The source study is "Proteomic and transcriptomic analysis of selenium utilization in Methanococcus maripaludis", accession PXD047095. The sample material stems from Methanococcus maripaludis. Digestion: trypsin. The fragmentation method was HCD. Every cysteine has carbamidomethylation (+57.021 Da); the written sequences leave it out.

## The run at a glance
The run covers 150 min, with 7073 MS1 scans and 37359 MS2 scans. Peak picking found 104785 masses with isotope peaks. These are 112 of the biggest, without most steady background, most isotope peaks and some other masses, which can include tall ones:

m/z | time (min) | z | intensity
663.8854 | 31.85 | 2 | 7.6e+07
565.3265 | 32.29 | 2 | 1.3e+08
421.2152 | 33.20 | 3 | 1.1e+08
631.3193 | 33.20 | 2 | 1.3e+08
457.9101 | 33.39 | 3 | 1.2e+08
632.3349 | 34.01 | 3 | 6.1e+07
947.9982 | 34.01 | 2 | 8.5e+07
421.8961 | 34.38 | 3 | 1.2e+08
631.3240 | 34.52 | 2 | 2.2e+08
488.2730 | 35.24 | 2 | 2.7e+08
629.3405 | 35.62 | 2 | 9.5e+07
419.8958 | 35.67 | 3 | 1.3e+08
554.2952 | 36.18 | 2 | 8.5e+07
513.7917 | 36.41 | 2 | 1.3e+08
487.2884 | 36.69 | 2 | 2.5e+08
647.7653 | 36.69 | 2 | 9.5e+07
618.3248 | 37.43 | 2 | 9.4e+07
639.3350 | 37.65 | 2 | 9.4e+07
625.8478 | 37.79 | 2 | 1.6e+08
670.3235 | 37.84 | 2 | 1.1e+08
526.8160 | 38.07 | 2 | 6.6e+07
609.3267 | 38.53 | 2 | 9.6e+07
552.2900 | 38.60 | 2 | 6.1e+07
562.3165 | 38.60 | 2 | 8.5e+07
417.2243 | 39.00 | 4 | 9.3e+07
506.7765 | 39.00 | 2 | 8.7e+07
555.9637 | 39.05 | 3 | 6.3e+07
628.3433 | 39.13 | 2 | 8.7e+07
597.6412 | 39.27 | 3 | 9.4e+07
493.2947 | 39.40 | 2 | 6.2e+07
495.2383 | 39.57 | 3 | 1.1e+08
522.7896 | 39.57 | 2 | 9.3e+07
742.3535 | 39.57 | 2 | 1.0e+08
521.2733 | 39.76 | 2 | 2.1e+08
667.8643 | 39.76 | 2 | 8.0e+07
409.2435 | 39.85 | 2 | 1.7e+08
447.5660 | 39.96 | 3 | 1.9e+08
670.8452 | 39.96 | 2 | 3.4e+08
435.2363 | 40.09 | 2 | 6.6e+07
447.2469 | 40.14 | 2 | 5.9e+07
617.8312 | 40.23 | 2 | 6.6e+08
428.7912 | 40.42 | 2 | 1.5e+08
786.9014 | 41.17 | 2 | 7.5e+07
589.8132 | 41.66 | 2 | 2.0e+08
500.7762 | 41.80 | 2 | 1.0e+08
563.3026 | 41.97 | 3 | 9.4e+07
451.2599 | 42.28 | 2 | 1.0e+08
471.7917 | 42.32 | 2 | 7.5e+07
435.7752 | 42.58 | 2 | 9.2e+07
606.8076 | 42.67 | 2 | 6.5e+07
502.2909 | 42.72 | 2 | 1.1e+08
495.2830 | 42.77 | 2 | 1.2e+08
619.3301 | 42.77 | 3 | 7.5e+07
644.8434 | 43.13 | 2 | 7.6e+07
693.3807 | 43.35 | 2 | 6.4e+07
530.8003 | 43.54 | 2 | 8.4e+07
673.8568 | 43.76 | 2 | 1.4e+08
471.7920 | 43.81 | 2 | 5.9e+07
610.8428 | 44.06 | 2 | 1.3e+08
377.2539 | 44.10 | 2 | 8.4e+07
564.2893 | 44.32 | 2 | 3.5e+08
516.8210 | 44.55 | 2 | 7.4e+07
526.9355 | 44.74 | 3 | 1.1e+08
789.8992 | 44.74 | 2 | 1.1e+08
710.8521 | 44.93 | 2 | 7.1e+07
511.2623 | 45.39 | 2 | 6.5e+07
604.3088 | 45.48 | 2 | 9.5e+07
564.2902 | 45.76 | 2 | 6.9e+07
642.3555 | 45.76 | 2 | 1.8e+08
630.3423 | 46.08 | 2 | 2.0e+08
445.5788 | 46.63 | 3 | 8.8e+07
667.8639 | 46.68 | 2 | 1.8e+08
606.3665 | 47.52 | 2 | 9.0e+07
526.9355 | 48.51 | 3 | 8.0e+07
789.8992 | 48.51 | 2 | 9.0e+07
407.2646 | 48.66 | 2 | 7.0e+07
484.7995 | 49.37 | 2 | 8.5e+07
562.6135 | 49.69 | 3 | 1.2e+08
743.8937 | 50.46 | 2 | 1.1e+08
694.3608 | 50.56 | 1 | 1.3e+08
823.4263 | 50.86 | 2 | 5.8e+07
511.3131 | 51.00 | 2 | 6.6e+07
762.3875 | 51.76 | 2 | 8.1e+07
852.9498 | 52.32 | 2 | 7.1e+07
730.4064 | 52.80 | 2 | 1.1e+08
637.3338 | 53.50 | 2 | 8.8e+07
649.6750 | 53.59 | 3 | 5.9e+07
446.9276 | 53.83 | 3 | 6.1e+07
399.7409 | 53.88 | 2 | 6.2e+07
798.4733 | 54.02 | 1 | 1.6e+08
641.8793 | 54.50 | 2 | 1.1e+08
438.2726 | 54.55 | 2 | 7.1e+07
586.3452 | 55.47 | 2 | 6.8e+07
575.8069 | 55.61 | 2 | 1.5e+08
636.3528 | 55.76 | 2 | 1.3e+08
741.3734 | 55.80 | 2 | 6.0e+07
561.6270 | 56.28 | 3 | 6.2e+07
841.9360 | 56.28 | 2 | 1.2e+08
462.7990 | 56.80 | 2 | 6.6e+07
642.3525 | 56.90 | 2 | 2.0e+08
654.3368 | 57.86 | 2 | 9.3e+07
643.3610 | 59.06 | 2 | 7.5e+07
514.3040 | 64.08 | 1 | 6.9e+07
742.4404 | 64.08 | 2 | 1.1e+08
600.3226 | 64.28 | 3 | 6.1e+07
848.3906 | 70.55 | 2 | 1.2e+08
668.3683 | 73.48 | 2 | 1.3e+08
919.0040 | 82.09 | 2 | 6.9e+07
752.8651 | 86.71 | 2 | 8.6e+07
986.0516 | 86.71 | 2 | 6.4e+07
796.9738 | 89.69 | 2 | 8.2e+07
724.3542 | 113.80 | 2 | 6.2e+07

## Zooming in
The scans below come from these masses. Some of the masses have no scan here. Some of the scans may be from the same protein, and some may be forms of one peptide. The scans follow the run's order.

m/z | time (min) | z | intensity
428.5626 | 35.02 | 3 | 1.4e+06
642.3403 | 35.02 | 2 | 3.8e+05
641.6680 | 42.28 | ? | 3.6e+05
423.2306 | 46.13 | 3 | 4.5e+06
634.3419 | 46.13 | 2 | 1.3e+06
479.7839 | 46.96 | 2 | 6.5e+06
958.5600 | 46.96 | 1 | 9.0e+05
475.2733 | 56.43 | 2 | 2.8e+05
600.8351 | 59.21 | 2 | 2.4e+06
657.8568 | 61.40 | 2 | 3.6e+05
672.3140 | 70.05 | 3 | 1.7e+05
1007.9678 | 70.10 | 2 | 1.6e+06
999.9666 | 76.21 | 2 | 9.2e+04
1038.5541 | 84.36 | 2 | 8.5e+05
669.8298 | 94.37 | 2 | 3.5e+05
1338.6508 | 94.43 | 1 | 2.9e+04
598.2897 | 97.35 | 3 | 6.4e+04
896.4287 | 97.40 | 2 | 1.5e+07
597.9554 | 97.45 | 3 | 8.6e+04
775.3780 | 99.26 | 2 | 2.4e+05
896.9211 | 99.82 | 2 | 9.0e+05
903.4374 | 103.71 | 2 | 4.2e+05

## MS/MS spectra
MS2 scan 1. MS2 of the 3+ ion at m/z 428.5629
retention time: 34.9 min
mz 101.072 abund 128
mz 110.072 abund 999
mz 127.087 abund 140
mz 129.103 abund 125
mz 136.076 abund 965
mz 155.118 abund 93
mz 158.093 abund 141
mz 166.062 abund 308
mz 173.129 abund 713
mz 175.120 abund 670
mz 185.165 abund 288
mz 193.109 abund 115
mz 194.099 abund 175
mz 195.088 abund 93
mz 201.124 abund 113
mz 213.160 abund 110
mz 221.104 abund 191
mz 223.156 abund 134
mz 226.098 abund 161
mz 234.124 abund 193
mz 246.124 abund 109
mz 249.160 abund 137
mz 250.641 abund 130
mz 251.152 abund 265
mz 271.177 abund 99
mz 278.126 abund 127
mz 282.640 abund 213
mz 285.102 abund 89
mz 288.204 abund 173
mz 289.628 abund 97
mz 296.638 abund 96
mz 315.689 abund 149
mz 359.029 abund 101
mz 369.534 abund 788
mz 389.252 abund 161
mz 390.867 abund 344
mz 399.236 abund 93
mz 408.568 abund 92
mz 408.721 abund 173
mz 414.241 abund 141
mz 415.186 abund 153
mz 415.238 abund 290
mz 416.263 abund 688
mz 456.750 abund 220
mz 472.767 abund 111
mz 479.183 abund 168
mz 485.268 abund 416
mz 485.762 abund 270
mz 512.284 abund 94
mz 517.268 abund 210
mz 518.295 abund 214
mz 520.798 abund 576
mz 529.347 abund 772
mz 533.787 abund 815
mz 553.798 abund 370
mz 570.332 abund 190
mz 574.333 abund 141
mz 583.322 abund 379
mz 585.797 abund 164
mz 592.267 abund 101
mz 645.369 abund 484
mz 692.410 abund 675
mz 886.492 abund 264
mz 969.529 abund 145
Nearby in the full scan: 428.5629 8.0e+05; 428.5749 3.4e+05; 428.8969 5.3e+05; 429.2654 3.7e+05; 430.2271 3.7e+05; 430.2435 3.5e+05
Fragment assignments: y1+ (175.120); y2+ (288.204); y3+ (416.263); y4+ (529.347); y5+ (692.410); y6++ (415.238); y7+ (886.492); y8++ (517.268); y9++ (585.797); y9+++ (390.867); b2+ (251.152); b5+ (592.267); b5++ (296.638); y1-NH3+ (158.093); y2-NH3+ (271.177); y3-NH3+ (399.236); y8-CH4SO+ (969.529); y8-CH4SO++ (485.268); y9-CH4SO++ (553.798); a2+ (223.156); int. HM(ox)GH (479.183); int. YLQI (518.295); imm. Q (101.072); imm. H (110.072); imm. Y (136.076)
Ranking:
  IHM(ox)GHYLQIR	99%
From: Tyrosine--tRNA ligase (tyrS, Q6M0K7)

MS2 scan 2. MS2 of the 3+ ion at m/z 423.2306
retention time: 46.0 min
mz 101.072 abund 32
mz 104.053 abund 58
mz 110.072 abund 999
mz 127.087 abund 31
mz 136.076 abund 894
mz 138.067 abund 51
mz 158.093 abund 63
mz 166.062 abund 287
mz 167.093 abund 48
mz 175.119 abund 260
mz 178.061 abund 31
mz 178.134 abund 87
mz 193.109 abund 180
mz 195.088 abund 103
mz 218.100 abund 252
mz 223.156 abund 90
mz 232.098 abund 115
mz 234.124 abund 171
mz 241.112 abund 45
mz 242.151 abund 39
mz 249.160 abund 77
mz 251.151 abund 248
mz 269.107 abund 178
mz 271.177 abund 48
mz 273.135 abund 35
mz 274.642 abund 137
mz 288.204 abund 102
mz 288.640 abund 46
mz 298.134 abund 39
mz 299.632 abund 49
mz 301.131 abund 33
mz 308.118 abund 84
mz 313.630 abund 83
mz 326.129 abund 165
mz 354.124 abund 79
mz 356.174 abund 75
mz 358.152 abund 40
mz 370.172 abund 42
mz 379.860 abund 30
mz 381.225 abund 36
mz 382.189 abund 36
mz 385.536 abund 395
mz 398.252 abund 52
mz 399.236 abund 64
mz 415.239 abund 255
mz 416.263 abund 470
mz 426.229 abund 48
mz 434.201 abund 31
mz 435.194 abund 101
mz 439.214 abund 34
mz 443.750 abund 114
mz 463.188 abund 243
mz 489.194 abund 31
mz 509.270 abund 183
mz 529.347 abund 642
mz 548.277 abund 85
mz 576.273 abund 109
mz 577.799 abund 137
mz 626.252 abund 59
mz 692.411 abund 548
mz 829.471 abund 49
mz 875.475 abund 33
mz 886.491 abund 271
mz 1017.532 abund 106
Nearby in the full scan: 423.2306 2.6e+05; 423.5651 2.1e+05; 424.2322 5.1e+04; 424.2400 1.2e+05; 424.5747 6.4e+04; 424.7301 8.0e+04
Against scan 1, this peptide measures about 16.00 Da lighter. Recurring here: that scan's b2+, y1+, y2+, y3+, y4+, y5+, y6++ and y7+. Shifted by that mass, divided by the ion's charge: that scan's b5+ to 576.273, b5++ to 288.640, y8++ to 509.270, y9++ to 577.799, y9+++ to 385.536.
Fragment assignments: y1+ (175.119); y2+ (288.204); y3+ (416.263); y4+ (529.347); y5+ (692.411); y6+ (829.471); y6++ (415.239); y7+ (886.491); y7++ (443.750); y8+ (1017.532); y8++ (509.270); y9++ (577.799); y9+++ (385.536); b2+ (251.151); b3+ (382.189); b4+ (439.214); b5+ (576.273); b5++ (288.640); b6++ (370.172); y1-NH3+ (158.093); y2-NH3+ (271.177); y3-H2O+ (398.252); y3-NH3+ (399.236); a2+ (223.156); a5+ (548.277); int. GH-CO (167.093); int. GH (195.088); int. HM-CO (241.112); int. LQ (242.151); int. HM (269.107); int. HY-CO (273.135); int. HY (301.131); int. HMG (326.129); int. GHY (358.152); int. HMGH (463.188); int. MGHY (489.194); imm. Q (101.072); imm. M (104.053); imm. H (110.072); imm. Y (136.076)
Ranking:
  IHMGHYLQIR	99%
From: Tyrosine--tRNA ligase (tyrS, Q6M0K7)

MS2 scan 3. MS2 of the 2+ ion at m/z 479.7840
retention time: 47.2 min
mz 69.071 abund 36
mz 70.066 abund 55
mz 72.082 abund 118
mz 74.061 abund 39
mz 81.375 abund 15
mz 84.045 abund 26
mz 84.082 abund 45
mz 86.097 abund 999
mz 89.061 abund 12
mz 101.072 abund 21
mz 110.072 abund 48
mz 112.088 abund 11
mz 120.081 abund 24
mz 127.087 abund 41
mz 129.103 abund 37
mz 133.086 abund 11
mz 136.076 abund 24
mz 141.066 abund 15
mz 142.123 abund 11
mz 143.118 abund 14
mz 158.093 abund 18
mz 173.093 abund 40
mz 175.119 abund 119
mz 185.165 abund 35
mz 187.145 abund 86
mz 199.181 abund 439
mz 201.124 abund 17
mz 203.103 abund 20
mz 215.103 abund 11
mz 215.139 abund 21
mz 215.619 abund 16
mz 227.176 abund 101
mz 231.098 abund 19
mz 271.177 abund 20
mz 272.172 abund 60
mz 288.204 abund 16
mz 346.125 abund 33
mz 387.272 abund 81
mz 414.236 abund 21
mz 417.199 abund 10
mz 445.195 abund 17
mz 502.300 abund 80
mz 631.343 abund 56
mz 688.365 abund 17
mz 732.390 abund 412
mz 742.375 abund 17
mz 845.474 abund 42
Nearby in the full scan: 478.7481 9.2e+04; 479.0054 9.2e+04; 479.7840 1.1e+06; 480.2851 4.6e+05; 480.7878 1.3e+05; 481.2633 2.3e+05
Fragment assignments: y1+ (175.119); y2+ (288.204); y3+ (387.272); y4+ (502.300); y5+ (631.343); y6+ (732.390); y7+ (845.474); b2+ (227.176); y1-NH3+ (158.093); y2-NH3+ (271.177); y7-H2O++ (414.236); a2+ (199.181); int. IT-CO (187.145); int. TE-CO (203.103); int. DV (215.103); int. IT (215.139); int. TE (231.098); int. TED (346.125); int. TEDV (445.195); imm. V (72.082); imm. T (74.061); imm. E-H2O (84.045); imm. L/I (86.097); imm. R-NH3 (112.088)
Ranking:
  IITEDVIR	99%
From: Carbonic anhydrase (mtcA1, Q877C7)

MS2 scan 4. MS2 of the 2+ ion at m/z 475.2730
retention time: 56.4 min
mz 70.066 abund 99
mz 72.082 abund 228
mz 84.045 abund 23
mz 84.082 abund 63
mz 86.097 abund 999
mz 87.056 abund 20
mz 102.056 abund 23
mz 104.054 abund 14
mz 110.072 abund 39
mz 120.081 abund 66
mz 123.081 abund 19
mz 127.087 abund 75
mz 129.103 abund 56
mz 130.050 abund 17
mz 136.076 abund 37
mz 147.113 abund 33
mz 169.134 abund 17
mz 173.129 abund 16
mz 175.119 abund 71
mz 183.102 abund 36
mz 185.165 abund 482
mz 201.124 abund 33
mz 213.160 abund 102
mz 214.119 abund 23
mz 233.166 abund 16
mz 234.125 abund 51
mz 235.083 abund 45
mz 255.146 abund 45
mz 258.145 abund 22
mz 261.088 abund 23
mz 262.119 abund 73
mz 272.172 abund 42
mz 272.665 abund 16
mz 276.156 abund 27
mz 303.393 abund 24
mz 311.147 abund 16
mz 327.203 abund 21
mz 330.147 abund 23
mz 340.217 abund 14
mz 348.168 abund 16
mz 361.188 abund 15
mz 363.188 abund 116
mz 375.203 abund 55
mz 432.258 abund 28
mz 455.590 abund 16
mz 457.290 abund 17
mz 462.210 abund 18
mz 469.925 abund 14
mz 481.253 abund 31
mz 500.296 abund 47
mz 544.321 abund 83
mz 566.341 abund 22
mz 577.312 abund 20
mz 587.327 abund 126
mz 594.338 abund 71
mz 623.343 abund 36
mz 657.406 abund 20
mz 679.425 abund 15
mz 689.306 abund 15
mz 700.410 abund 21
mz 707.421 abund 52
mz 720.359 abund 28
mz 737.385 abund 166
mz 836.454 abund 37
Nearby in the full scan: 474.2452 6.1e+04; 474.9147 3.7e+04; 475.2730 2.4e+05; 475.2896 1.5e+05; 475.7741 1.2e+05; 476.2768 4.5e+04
Fragment assignments: y1+ (147.113); y2+ (276.156); y3+ (363.188); y5+ (623.343); y6+ (737.385); y7+ (836.454); b2+ (213.160); b3+ (327.203); y1-H2O+ (129.103); y2-H2O+ (258.145); y6-NH3+ (720.359); a2+ (185.165); int. LS-CO (173.129); int. LS (201.124); int. VN (214.119); int. NF-CO (234.125); int. NF (262.119); int. VNF (361.188); int. NFL (375.203); imm. V (72.082); imm. E-H2O (84.045); imm. K-NH3 (84.082); imm. L/I (86.097); imm. N (87.056); imm. E (102.056); imm. F (120.081)
Ranking:
  LVNFLSEK	98%
From: Carbonic anhydrase (mtcA1, Q877C7)

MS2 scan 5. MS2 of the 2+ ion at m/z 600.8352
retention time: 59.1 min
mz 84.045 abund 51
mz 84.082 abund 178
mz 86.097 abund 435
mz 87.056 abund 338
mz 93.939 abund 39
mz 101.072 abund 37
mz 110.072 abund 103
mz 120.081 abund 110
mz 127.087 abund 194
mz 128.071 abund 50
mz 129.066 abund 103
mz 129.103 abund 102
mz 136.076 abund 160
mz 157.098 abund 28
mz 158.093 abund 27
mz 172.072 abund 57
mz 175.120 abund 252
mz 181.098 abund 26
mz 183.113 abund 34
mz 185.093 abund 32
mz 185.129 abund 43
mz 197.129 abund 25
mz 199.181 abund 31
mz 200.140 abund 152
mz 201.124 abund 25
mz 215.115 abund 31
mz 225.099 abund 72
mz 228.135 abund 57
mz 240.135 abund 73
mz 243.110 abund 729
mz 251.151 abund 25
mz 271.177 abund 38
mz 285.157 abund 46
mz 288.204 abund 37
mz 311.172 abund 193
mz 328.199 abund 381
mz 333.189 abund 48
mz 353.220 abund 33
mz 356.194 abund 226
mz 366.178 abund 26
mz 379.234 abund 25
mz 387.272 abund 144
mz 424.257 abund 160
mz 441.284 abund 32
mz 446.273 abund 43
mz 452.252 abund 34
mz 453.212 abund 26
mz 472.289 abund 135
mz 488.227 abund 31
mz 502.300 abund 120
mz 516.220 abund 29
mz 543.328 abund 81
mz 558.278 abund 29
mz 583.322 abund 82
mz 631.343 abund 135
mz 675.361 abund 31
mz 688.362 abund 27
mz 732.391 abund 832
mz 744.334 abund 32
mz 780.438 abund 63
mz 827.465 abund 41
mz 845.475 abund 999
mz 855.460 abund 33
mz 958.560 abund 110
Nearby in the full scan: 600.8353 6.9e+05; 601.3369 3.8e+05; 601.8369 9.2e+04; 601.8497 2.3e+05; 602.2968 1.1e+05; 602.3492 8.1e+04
Relative to scan 3, this peptide measures about 242.10 Da heavier. The peaks in common include scan 3's y1+, y2+, y3+, y4+, y5+, y6+ and y7+.
Fragment assignments: y1+ (175.120); y2+ (288.204); y3+ (387.272); y4+ (502.300); y5+ (631.343); y6+ (732.391); y7+ (845.475); y8+ (958.560); b2+ (129.066); b3+ (243.110); b4+ (356.194); y1-NH3+ (158.093); y2-NH3+ (271.177); y7-H2O+ (827.465); b3-H2O+ (225.099); b5-NH3+ (452.252); a2+ (101.072); a3+ (215.115); a4+ (328.199); int. GN (172.072); int. NI-CO (200.140); int. NI (228.135); int. GNI (285.157); imm. E-H2O (84.045); imm. L/I (86.097); imm. N (87.056)
Ranking:
  AGNIITEDVIR	99%
From: Carbonic anhydrase (mtcA1, Q877C7)

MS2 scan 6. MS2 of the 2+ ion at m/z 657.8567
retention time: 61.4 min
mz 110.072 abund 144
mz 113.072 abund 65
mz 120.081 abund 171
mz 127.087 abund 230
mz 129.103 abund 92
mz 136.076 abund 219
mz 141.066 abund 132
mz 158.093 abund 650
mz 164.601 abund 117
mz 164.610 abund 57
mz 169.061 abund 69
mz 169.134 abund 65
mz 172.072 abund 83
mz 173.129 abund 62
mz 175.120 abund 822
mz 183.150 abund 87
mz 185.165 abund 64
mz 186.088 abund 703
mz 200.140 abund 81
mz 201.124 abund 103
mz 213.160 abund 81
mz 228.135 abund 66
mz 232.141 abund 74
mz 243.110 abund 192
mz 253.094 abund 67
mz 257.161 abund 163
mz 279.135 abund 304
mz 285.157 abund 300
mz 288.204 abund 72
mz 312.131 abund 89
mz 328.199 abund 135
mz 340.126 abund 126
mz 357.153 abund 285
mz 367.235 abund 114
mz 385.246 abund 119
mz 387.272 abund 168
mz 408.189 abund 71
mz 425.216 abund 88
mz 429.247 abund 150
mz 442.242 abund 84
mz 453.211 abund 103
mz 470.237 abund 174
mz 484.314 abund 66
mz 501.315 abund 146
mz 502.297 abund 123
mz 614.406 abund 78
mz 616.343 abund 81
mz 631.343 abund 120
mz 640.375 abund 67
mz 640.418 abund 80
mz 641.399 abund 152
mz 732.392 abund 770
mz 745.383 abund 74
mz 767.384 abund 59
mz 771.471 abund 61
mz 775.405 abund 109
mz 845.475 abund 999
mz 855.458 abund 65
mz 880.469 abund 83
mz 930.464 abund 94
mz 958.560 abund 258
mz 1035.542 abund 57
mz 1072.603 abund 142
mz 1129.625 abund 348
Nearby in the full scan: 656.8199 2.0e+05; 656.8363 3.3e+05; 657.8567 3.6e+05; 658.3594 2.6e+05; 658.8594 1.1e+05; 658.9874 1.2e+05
Against scan 5, the neutral mass is about 114.04 Da heavier. Shared peaks include scan 5's y1+, y2+, y3+, y4+, y5+, y6+, y7+ and y8+. Shifted by that mass: that scan's b2+ to 243.110 (b3+ here), b3+ to 357.153 (b4+ here), b4+ to 470.237 (b5+ here).
Fragment assignments: y1+ (175.120); y2+ (288.204); y3+ (387.272); y4+ (502.297); y5+ (631.343); y6+ (732.392); y7+ (845.475); y8+ (958.560); y9+ (1072.603); y10+ (1129.625); b2+ (186.088); b3+ (243.110); b4+ (357.153); b5+ (470.237); b2-NH3+ (169.061); b4-NH3+ (340.126); b5-NH3+ (453.211); a2+ (158.093); a5+ (442.242); int. GN (172.072); int. VI-CO (185.165); int. NI-CO (200.140); int. VI (213.160); int. NI (228.135); int. GNI (285.157)
Ranking:
  NAGNIITEDVIR	99%
From: Carbonic anhydrase (mtcA1, Q877C7)

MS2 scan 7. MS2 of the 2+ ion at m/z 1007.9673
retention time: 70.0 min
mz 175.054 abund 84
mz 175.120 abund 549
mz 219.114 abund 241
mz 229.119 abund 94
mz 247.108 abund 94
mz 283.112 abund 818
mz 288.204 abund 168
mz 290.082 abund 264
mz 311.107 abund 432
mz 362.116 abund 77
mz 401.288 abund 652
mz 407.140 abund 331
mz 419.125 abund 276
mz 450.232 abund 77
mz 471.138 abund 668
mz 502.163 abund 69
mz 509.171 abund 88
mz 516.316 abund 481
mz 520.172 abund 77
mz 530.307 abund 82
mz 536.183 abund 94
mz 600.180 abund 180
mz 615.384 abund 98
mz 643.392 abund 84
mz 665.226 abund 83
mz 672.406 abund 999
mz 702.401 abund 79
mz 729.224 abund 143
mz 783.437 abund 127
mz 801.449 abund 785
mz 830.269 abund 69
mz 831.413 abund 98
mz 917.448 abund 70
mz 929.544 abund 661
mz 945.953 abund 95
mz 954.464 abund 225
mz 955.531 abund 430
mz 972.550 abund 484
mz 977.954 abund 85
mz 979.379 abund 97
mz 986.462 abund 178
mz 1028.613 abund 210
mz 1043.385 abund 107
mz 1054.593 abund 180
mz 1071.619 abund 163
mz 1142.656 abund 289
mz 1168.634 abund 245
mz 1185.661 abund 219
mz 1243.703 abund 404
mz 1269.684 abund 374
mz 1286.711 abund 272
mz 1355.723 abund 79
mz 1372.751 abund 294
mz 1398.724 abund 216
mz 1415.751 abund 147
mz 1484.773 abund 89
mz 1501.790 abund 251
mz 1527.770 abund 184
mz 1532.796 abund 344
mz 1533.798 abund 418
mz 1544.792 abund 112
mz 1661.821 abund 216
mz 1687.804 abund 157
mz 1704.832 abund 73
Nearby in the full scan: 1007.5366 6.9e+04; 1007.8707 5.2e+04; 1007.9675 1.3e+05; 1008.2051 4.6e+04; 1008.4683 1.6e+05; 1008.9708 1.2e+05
Fragment assignments: y1+ (175.120); y2+ (288.204); y3+ (401.288); y4+ (516.316); y5+ (615.384); y6+ (672.406); y7+ (801.449); y8+ (972.550); y9+ (1071.619); y10+ (1185.661); y11+ (1286.711); y12+ (1415.751); y13+ (1544.792); y14+ (1704.832); b2+ (311.107); b3+ (471.138); b4+ (600.180); b5+ (729.224); b6+ (830.269); b8+ (1043.385); y7-H2O+ (783.437); y8-NH3+ (955.531); y9-NH3+ (1054.593); y10-NH3+ (1168.634); y11-NH3+ (1269.684); y12-NH3+ (1398.724); y13-NH3+ (1527.770); y14-NH3+ (1687.804); b2-CH4SO+ (247.108); b3-CH4SO+ (407.140); b4-CH4SO+ (536.183); b5-CH4SO+ (665.226); b8-CH4SO+ (979.379); a2+ (283.112); int. DL (229.119); int. CE (290.082); int. CEE (419.125); int. CEET (520.172)
Ranking:
  M(ox)YCEETNVK(carb)EGVDLLR	90%
From: Carbonic anhydrase (mtcA1, Q877C7)

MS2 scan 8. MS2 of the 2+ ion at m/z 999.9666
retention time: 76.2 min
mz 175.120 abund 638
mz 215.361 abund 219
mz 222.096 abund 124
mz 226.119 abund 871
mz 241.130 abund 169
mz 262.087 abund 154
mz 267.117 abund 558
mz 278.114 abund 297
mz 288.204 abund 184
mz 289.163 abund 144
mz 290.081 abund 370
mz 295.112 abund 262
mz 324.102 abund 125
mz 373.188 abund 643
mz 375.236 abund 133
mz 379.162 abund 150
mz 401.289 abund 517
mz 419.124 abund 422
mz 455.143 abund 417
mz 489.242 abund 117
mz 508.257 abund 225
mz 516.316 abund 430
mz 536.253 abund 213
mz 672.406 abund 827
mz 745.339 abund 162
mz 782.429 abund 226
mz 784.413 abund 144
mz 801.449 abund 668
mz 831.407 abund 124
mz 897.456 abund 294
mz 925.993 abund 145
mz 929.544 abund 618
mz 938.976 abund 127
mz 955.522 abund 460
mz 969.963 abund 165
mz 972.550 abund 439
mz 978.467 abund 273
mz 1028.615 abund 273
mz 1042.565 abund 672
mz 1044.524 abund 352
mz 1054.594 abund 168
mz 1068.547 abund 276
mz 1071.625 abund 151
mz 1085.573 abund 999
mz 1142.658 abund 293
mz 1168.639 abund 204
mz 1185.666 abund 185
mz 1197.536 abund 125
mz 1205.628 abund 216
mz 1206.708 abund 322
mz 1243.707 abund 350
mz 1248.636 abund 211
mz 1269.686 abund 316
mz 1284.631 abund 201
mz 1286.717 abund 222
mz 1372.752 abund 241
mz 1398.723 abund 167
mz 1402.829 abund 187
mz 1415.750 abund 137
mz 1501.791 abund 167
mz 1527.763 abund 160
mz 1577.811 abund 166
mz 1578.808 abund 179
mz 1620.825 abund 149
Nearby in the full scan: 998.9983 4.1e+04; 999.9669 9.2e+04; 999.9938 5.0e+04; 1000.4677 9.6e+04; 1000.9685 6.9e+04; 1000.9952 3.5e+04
Compared with scan 7, the neutral mass is about 16.00 Da lighter. Recurring here: scan 7's y4+, y6+, y7+, y8+, y9+, y10+, y11+ and y12+. Moved by the same mass: scan 7's b2+ to 295.112, b3+ to 455.143.
Fragment assignments: y1+ (175.120); y2+ (288.204); y3+ (401.289); y4+ (516.316); y6+ (672.406); y7+ (801.449); y8+ (972.550); y9+ (1071.625); y10+ (1185.666); y11+ (1286.717); y12+ (1415.750); b2+ (295.112); b3+ (455.143); y8-NH3+ (955.522); y9-NH3+ (1054.594); y10-NH3+ (1168.639); y11-NH3+ (1269.686); y12-NH3+ (1398.723); y13-NH3+ (1527.763); a2+ (267.117); int. CEE (419.124)
Ranking:
  MYCEETNVK(carb)EGVDLLR	90%
From: Carbonic anhydrase (mtcA1, Q877C7)

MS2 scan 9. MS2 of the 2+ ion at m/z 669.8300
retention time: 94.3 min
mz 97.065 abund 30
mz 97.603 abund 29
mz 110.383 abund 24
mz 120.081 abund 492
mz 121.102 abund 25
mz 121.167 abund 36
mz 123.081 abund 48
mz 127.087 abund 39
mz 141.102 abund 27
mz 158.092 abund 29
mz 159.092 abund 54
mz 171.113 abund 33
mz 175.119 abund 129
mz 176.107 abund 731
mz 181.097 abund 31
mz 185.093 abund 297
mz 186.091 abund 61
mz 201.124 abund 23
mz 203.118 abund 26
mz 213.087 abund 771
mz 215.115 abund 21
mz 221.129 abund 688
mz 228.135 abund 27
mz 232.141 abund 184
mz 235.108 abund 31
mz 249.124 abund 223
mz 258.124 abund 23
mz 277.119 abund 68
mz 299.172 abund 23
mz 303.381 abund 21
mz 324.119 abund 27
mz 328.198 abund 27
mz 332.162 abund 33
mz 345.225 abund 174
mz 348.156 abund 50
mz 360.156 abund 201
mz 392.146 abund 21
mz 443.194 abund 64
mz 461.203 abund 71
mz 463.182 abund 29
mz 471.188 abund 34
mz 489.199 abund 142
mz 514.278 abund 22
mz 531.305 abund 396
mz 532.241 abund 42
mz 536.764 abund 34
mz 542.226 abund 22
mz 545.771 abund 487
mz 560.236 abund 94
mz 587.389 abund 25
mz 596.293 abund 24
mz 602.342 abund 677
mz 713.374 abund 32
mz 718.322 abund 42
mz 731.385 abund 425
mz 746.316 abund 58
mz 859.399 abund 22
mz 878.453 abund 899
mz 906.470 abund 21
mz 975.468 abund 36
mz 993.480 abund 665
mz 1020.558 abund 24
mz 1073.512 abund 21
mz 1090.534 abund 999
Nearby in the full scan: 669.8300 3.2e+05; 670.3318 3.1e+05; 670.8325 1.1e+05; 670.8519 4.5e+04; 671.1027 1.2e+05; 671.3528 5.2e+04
Fragment assignments: y1+ (175.119); y2+ (232.141); y3+ (345.225); y4+ (531.305); y5+ (602.342); y6+ (731.385); y7+ (878.453); y8+ (993.480); y9+ (1090.534); y9++ (545.771); y10++ (596.293); b2+ (249.124); b4+ (461.203); y1-NH3+ (158.092); y2-NH3+ (215.115); y3-NH3+ (328.198); y4-NH3+ (514.278); y6-H2O+ (713.374); y8-H2O+ (975.468); y9-NH3+ (1073.512); y9-H2O++ (536.764); b4-H2O+ (443.194); a2+ (221.129); int. LG (171.113); int. PD-CO (185.093); int. PD (213.087); int. AW (258.124); int. FE (277.119); int. FEA (348.156); int. PDF (360.156); int. DFE (392.146); int. DFEA (463.182); int. PDFE (489.199); int. PDFEA (560.236); int. PDFEAW (746.316); imm. F (120.081); imm. W (159.092)
Ranking:
  FTPDFEAWLGR	99%
From: Carbonic anhydrase (mtcA1, Q877C7)

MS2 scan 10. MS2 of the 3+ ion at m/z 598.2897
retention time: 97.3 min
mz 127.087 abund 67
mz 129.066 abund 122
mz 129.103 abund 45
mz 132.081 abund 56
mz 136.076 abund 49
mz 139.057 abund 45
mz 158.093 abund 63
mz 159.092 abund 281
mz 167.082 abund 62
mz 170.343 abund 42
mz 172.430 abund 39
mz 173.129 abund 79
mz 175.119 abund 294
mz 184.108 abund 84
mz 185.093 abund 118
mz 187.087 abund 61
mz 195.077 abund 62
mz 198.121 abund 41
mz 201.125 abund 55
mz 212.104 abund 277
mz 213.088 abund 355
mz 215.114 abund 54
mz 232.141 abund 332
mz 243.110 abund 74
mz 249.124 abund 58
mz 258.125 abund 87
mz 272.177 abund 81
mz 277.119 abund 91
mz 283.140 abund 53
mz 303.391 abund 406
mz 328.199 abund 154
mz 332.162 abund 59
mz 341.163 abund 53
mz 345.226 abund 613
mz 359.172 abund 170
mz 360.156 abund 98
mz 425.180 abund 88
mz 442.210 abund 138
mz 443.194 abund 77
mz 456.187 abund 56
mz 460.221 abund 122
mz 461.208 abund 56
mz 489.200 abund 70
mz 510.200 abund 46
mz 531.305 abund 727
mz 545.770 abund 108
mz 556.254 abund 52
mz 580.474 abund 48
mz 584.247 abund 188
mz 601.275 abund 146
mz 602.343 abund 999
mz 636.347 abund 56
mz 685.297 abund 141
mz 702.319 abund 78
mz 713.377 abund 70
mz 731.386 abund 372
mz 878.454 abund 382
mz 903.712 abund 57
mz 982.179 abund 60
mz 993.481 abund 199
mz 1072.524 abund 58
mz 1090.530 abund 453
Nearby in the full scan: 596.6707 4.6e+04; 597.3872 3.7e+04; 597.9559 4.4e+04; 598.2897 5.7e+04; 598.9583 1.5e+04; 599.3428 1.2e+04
Fragment assignments: y1+ (175.119); y2+ (232.141); y3+ (345.226); y4+ (531.305); y5+ (602.343); y6+ (731.386); y7+ (878.454); y8+ (993.481); y9+ (1090.530); y9++ (545.770); b2+ (129.066); b3+ (243.110); b6+ (601.275); b7+ (702.319); y1-NH3+ (158.093); y3-NH3+ (328.199); y6-H2O+ (713.377); y9-H2O+ (1072.524); b6-NH3+ (584.247); b7-NH3+ (685.297); a3+ (215.114); int. NP-CO (184.108); int. PD-CO (185.093); int. NP (212.104); int. PD (213.088); int. FT (249.124); int. AW (258.125); int. FE (277.119); int. ANP (283.140); int. PNF (359.172); int. PDF (360.156); int. PNFT (460.221); int. FTPD (461.208); int. PDFE (489.200); imm. W (159.092)
Ranking:
  GANPNFTPDFEAWLGR as its M+1 isotope	99%
From: Carbonic anhydrase (mtcA1, Q877C7)

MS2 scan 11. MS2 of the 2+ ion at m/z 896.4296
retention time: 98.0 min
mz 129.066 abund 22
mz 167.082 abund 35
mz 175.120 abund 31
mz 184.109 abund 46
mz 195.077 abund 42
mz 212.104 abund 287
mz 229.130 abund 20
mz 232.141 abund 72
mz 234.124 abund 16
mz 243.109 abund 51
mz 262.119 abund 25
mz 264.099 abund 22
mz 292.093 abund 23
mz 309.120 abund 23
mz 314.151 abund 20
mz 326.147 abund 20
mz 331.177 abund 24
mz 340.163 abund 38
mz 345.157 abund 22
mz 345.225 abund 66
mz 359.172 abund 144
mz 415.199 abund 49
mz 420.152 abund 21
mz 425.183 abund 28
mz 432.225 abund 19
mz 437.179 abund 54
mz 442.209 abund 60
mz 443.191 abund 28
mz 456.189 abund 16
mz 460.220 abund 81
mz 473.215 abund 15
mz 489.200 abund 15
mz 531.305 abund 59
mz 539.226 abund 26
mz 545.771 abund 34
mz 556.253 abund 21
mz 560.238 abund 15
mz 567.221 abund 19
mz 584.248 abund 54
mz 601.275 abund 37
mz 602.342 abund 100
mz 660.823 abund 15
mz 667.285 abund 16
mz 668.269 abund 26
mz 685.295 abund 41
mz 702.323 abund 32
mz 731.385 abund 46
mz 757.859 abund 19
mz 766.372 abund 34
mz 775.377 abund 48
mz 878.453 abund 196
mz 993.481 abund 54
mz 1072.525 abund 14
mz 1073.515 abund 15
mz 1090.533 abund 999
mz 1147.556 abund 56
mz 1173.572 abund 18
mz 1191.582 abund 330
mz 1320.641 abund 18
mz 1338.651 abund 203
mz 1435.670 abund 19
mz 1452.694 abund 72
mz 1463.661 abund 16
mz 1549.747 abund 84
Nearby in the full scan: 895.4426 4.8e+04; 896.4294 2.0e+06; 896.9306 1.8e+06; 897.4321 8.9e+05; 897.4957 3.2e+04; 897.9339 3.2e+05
Compared with scan 9, the neutral mass is about 453.20 Da heavier. Shared peaks include that scan's y3+, y4+, y5+, y6+, y7+, y8+, y9+ and y9++. Shifted by that mass: scan 9's b2+ to 702.323 (b7+ here).
Fragment assignments: y1+ (175.120); y2+ (232.141); y3+ (345.225); y4+ (531.305); y5+ (602.342); y6+ (731.385); y7+ (878.453); y8+ (993.481); y9+ (1090.533); y9++ (545.771); y10+ (1191.582); y11+ (1338.651); y12+ (1452.694); y13+ (1549.747); y13++ (775.377); b2+ (129.066); b3+ (243.109); b4+ (340.163); b6+ (601.275); b7+ (702.323); y9-H2O+ (1072.525); y9-NH3+ (1073.515); y10-H2O+ (1173.572); y11-H2O+ (1320.641); y11-H2O++ (660.823); y12-NH3+ (1435.670); y13-H2O++ (766.372); b5-NH3+ (437.179); b6-NH3+ (584.248); b7-NH3+ (685.295); int. NP-CO (184.109); int. NP (212.104); int. NF-CO (234.124); int. NF (262.119); int. NPN (326.147); int. PNF (359.172); int. PNFT (460.220); int. NPNF (473.215); int. PDFE (489.200); int. PDFEA (560.238)
Ranking:
  GANPNFTPDFEAWLGR	99%
From: Carbonic anhydrase (mtcA1, Q877C7)

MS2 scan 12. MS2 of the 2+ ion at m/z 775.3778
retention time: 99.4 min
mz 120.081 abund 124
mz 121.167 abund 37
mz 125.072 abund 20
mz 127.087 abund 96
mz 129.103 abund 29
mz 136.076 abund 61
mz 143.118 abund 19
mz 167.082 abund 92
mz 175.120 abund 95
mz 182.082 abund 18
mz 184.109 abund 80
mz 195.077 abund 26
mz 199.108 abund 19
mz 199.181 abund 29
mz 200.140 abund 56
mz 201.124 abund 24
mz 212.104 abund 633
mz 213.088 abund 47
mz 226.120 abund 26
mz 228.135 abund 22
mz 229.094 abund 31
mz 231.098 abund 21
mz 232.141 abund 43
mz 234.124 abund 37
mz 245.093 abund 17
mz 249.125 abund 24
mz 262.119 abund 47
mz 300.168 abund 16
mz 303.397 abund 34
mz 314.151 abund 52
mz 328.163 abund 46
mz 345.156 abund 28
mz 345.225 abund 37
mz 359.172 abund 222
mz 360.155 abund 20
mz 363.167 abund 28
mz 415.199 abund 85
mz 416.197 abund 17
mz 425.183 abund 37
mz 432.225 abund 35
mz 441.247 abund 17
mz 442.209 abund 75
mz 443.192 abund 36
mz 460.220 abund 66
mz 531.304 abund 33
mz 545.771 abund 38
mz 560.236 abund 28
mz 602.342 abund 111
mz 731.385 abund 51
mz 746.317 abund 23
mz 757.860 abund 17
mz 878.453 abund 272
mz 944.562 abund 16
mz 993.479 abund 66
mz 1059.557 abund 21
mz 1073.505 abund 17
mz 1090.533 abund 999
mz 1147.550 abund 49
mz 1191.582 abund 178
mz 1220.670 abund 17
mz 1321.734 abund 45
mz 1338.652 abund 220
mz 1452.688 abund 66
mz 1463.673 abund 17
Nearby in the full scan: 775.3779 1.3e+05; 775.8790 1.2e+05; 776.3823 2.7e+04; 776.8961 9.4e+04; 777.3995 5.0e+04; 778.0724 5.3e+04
Against scan 9, the neutral mass is about 211.10 Da heavier. The peaks in common include scan 9's y3+, y4+, y5+, y6+, y7+, y8+, y9+ and y9++. Moved by the same mass: scan 9's b2+ to 460.220 (b4+ here).
Fragment assignments: y1+ (175.120); y2+ (232.141); y3+ (345.225); y4+ (531.304); y5+ (602.342); y6+ (731.385); y7+ (878.453); y8+ (993.479); y9+ (1090.533); y9++ (545.771); y10+ (1191.582); y11+ (1338.652); y12+ (1452.688); b2+ (212.104); b3+ (359.172); b4+ (460.220); y9-NH3+ (1073.505); b2-NH3+ (195.077); b4-H2O+ (442.209); b4-NH3+ (443.192); a2+ (184.109); a4+ (432.225); int. TP (199.108); int. PD (213.088); int. NF-CO (234.124); int. FT (249.125); int. NF (262.119); int. NFT-H2O (345.156); int. PDF (360.155); int. NFT (363.167); int. PDFEA (560.236); int. PDFEAW (746.317); imm. F (120.081)
Ranking:
  PNFTPDFEAWLGR	99%
From: Carbonic anhydrase (mtcA1, Q877C7)

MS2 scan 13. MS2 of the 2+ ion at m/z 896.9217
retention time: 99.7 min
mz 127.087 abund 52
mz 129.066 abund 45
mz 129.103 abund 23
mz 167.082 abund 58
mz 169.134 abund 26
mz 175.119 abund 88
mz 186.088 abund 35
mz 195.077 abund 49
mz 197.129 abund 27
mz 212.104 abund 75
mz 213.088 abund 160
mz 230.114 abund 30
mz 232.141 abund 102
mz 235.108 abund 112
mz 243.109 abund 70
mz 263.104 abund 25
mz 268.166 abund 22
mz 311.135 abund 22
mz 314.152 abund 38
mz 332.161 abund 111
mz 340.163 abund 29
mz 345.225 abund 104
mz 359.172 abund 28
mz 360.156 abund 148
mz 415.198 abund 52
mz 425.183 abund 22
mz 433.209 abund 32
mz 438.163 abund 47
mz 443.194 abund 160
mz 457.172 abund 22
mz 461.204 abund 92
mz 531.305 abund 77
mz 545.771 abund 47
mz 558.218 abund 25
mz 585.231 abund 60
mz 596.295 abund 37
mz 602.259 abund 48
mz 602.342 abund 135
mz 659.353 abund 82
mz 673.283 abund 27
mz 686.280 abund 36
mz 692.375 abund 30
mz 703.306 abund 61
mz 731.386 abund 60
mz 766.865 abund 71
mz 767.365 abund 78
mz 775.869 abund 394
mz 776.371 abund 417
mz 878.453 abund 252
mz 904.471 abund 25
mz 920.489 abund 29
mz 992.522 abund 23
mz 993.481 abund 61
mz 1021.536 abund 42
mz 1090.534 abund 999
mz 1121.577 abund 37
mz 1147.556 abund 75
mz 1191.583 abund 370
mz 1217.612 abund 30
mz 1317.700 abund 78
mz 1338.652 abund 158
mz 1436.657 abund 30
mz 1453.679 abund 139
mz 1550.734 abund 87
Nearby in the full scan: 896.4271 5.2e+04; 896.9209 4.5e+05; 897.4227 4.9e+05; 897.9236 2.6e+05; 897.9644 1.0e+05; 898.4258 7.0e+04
Against scan 11, the neutral mass is about 0.98 Da heavier. The peaks in common include scan 11's y5+, y6+, y7+, y8+, y9+, y9++, y10+ and y11+. Shifted by that mass, divided by the ion's charge: that scan's b6+ to 602.259, b7+ to 703.306, y12+ to 1453.679, y13+ to 1550.734, y13++ to 775.869.
Fragment assignments: y1+ (175.119); y2+ (232.141); y3+ (345.225); y4+ (531.305); y5+ (602.342); y6+ (731.386); y7+ (878.453); y8+ (993.481); y9+ (1090.534); y9++ (545.771); y10+ (1191.583); y10++ (596.295); y11+ (1338.652); y12+ (1453.679); y13+ (1550.734); y13++ (775.869); b2+ (129.066); b3+ (243.109); b4+ (340.163); b6+ (602.259); b7+ (703.306); y12-NH3+ (1436.657); y13-H2O++ (766.865); b5-NH3+ (438.163); b6-NH3+ (585.231); b7-NH3+ (686.280); int. AN (186.088); int. NP (212.104); int. PN(deam) (213.088); int. N(deam)F-CO (235.108); int. N(deam)F (263.104); int. PN(deam)F (360.156); int. PN(deam)FT (461.204); int. PN(deam)FTPD (673.283); y13-H2O++ iso1 (767.365); y13++ iso1 (776.371)
Ranking:
  GANPN(deam)FTPDFEAWLGR	99%
From: Carbonic anhydrase (mtcA1, Q877C7)

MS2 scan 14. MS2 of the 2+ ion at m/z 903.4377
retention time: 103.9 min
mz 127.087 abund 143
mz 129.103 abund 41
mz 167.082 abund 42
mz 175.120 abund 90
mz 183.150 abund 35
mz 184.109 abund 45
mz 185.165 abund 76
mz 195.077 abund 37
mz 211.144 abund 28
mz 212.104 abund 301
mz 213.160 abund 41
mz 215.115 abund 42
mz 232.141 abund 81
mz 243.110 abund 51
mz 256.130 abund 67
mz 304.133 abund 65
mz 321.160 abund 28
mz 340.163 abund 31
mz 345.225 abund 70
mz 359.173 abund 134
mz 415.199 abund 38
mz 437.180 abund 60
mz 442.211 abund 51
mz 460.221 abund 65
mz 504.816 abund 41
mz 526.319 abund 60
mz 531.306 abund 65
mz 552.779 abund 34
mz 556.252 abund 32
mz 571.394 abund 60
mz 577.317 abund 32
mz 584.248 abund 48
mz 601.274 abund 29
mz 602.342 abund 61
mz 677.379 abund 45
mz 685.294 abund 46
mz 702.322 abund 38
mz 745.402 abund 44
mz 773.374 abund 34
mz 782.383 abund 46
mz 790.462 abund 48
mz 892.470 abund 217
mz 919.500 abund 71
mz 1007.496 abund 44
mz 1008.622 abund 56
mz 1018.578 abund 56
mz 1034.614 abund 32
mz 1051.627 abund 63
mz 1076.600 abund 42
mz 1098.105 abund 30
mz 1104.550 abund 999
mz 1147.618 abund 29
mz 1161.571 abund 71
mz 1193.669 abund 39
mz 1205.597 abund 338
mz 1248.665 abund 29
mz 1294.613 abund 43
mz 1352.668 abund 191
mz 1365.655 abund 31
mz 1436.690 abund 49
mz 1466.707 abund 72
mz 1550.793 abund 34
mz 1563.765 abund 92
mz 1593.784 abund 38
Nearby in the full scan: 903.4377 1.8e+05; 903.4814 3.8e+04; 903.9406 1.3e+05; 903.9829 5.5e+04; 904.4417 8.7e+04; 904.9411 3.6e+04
Against scan 11, this peptide measures about 14.02 Da heavier. The peaks in common include scan 11's b4+, b6+, b7+, y1+, y2+, y3+, y4+ and y5+. Moved by the same mass, divided by the ion's charge: scan 11's y6+ to 745.402, y7+ to 892.470, y8+ to 1007.496, y9+ to 1104.550, y9++ to 552.779.
Fragment assignments: y1+ (175.120); y2+ (232.141); y3+ (345.225); y4+ (531.306); y5+ (602.342); y6+ (745.402); y7+ (892.470); y8+ (1007.496); y9+ (1104.550); y9++ (552.779); y10+ (1205.597); y11+ (1352.668); y12+ (1466.707); y13+ (1563.765); y13++ (782.383); b3+ (243.110); b4+ (340.163); b6+ (601.274); b7+ (702.322); y13-H2O++ (773.374); b5-NH3+ (437.180); b6-NH3+ (584.248); b7-NH3+ (685.294); a3+ (215.115); int. NP-CO (184.109); int. NP (212.104); int. PNF (359.173); int. PNFT (460.221)
Ranking:
  GANPNFTPDFE(me)AWLGR	90%
From: Carbonic anhydrase (mtcA1, Q877C7)

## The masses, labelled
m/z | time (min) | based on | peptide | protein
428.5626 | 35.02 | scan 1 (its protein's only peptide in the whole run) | IHM(ox)GHYLQIR | tyrS (rests on one peptide)
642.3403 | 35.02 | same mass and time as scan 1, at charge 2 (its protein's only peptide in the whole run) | IHM(ox)GHYLQIR | tyrS (rests on one peptide)
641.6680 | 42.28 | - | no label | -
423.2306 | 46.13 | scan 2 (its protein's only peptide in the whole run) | IHMGHYLQIR | tyrS (rests on one peptide)
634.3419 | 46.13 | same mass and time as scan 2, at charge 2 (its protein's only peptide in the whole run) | IHMGHYLQIR | tyrS (rests on one peptide)
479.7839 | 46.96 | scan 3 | IITEDVIR | mtcA1
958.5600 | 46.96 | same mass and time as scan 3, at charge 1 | IITEDVIR | mtcA1
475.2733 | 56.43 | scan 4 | LVNFLSEK | mtcA1
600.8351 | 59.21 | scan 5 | AGNIITEDVIR | mtcA1
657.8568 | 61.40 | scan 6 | NAGNIITEDVIR | mtcA1
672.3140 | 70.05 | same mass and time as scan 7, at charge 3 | M(ox)YCEETNVK(carb)EGVDLLR | mtcA1
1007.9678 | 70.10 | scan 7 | M(ox)YCEETNVK(carb)EGVDLLR | mtcA1
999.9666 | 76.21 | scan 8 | MYCEETNVK(carb)EGVDLLR | mtcA1
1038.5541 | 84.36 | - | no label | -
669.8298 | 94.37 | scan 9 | FTPDFEAWLGR | mtcA1
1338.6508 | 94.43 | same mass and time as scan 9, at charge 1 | FTPDFEAWLGR | mtcA1
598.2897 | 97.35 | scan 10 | GANPNFTPDFEAWLGR as its M+1 isotope | mtcA1
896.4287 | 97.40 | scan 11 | GANPNFTPDFEAWLGR | mtcA1
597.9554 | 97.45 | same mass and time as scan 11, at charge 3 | GANPNFTPDFEAWLGR | mtcA1
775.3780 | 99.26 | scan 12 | PNFTPDFEAWLGR | mtcA1
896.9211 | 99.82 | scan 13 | GANPN(deam)FTPDFEAWLGR | mtcA1
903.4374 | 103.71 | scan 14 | GANPNFTPDFE(me)AWLGR | mtcA1

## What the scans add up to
- Scans 3, 4, 5, 6, 7, 8, 9, 10, 11, 12, 13 and 14: 8 peptides of Carbonic anhydrase (mtcA1, Q877C7). These scans cover residues 21-28, 41-52 and 92-123 of its 150 residues.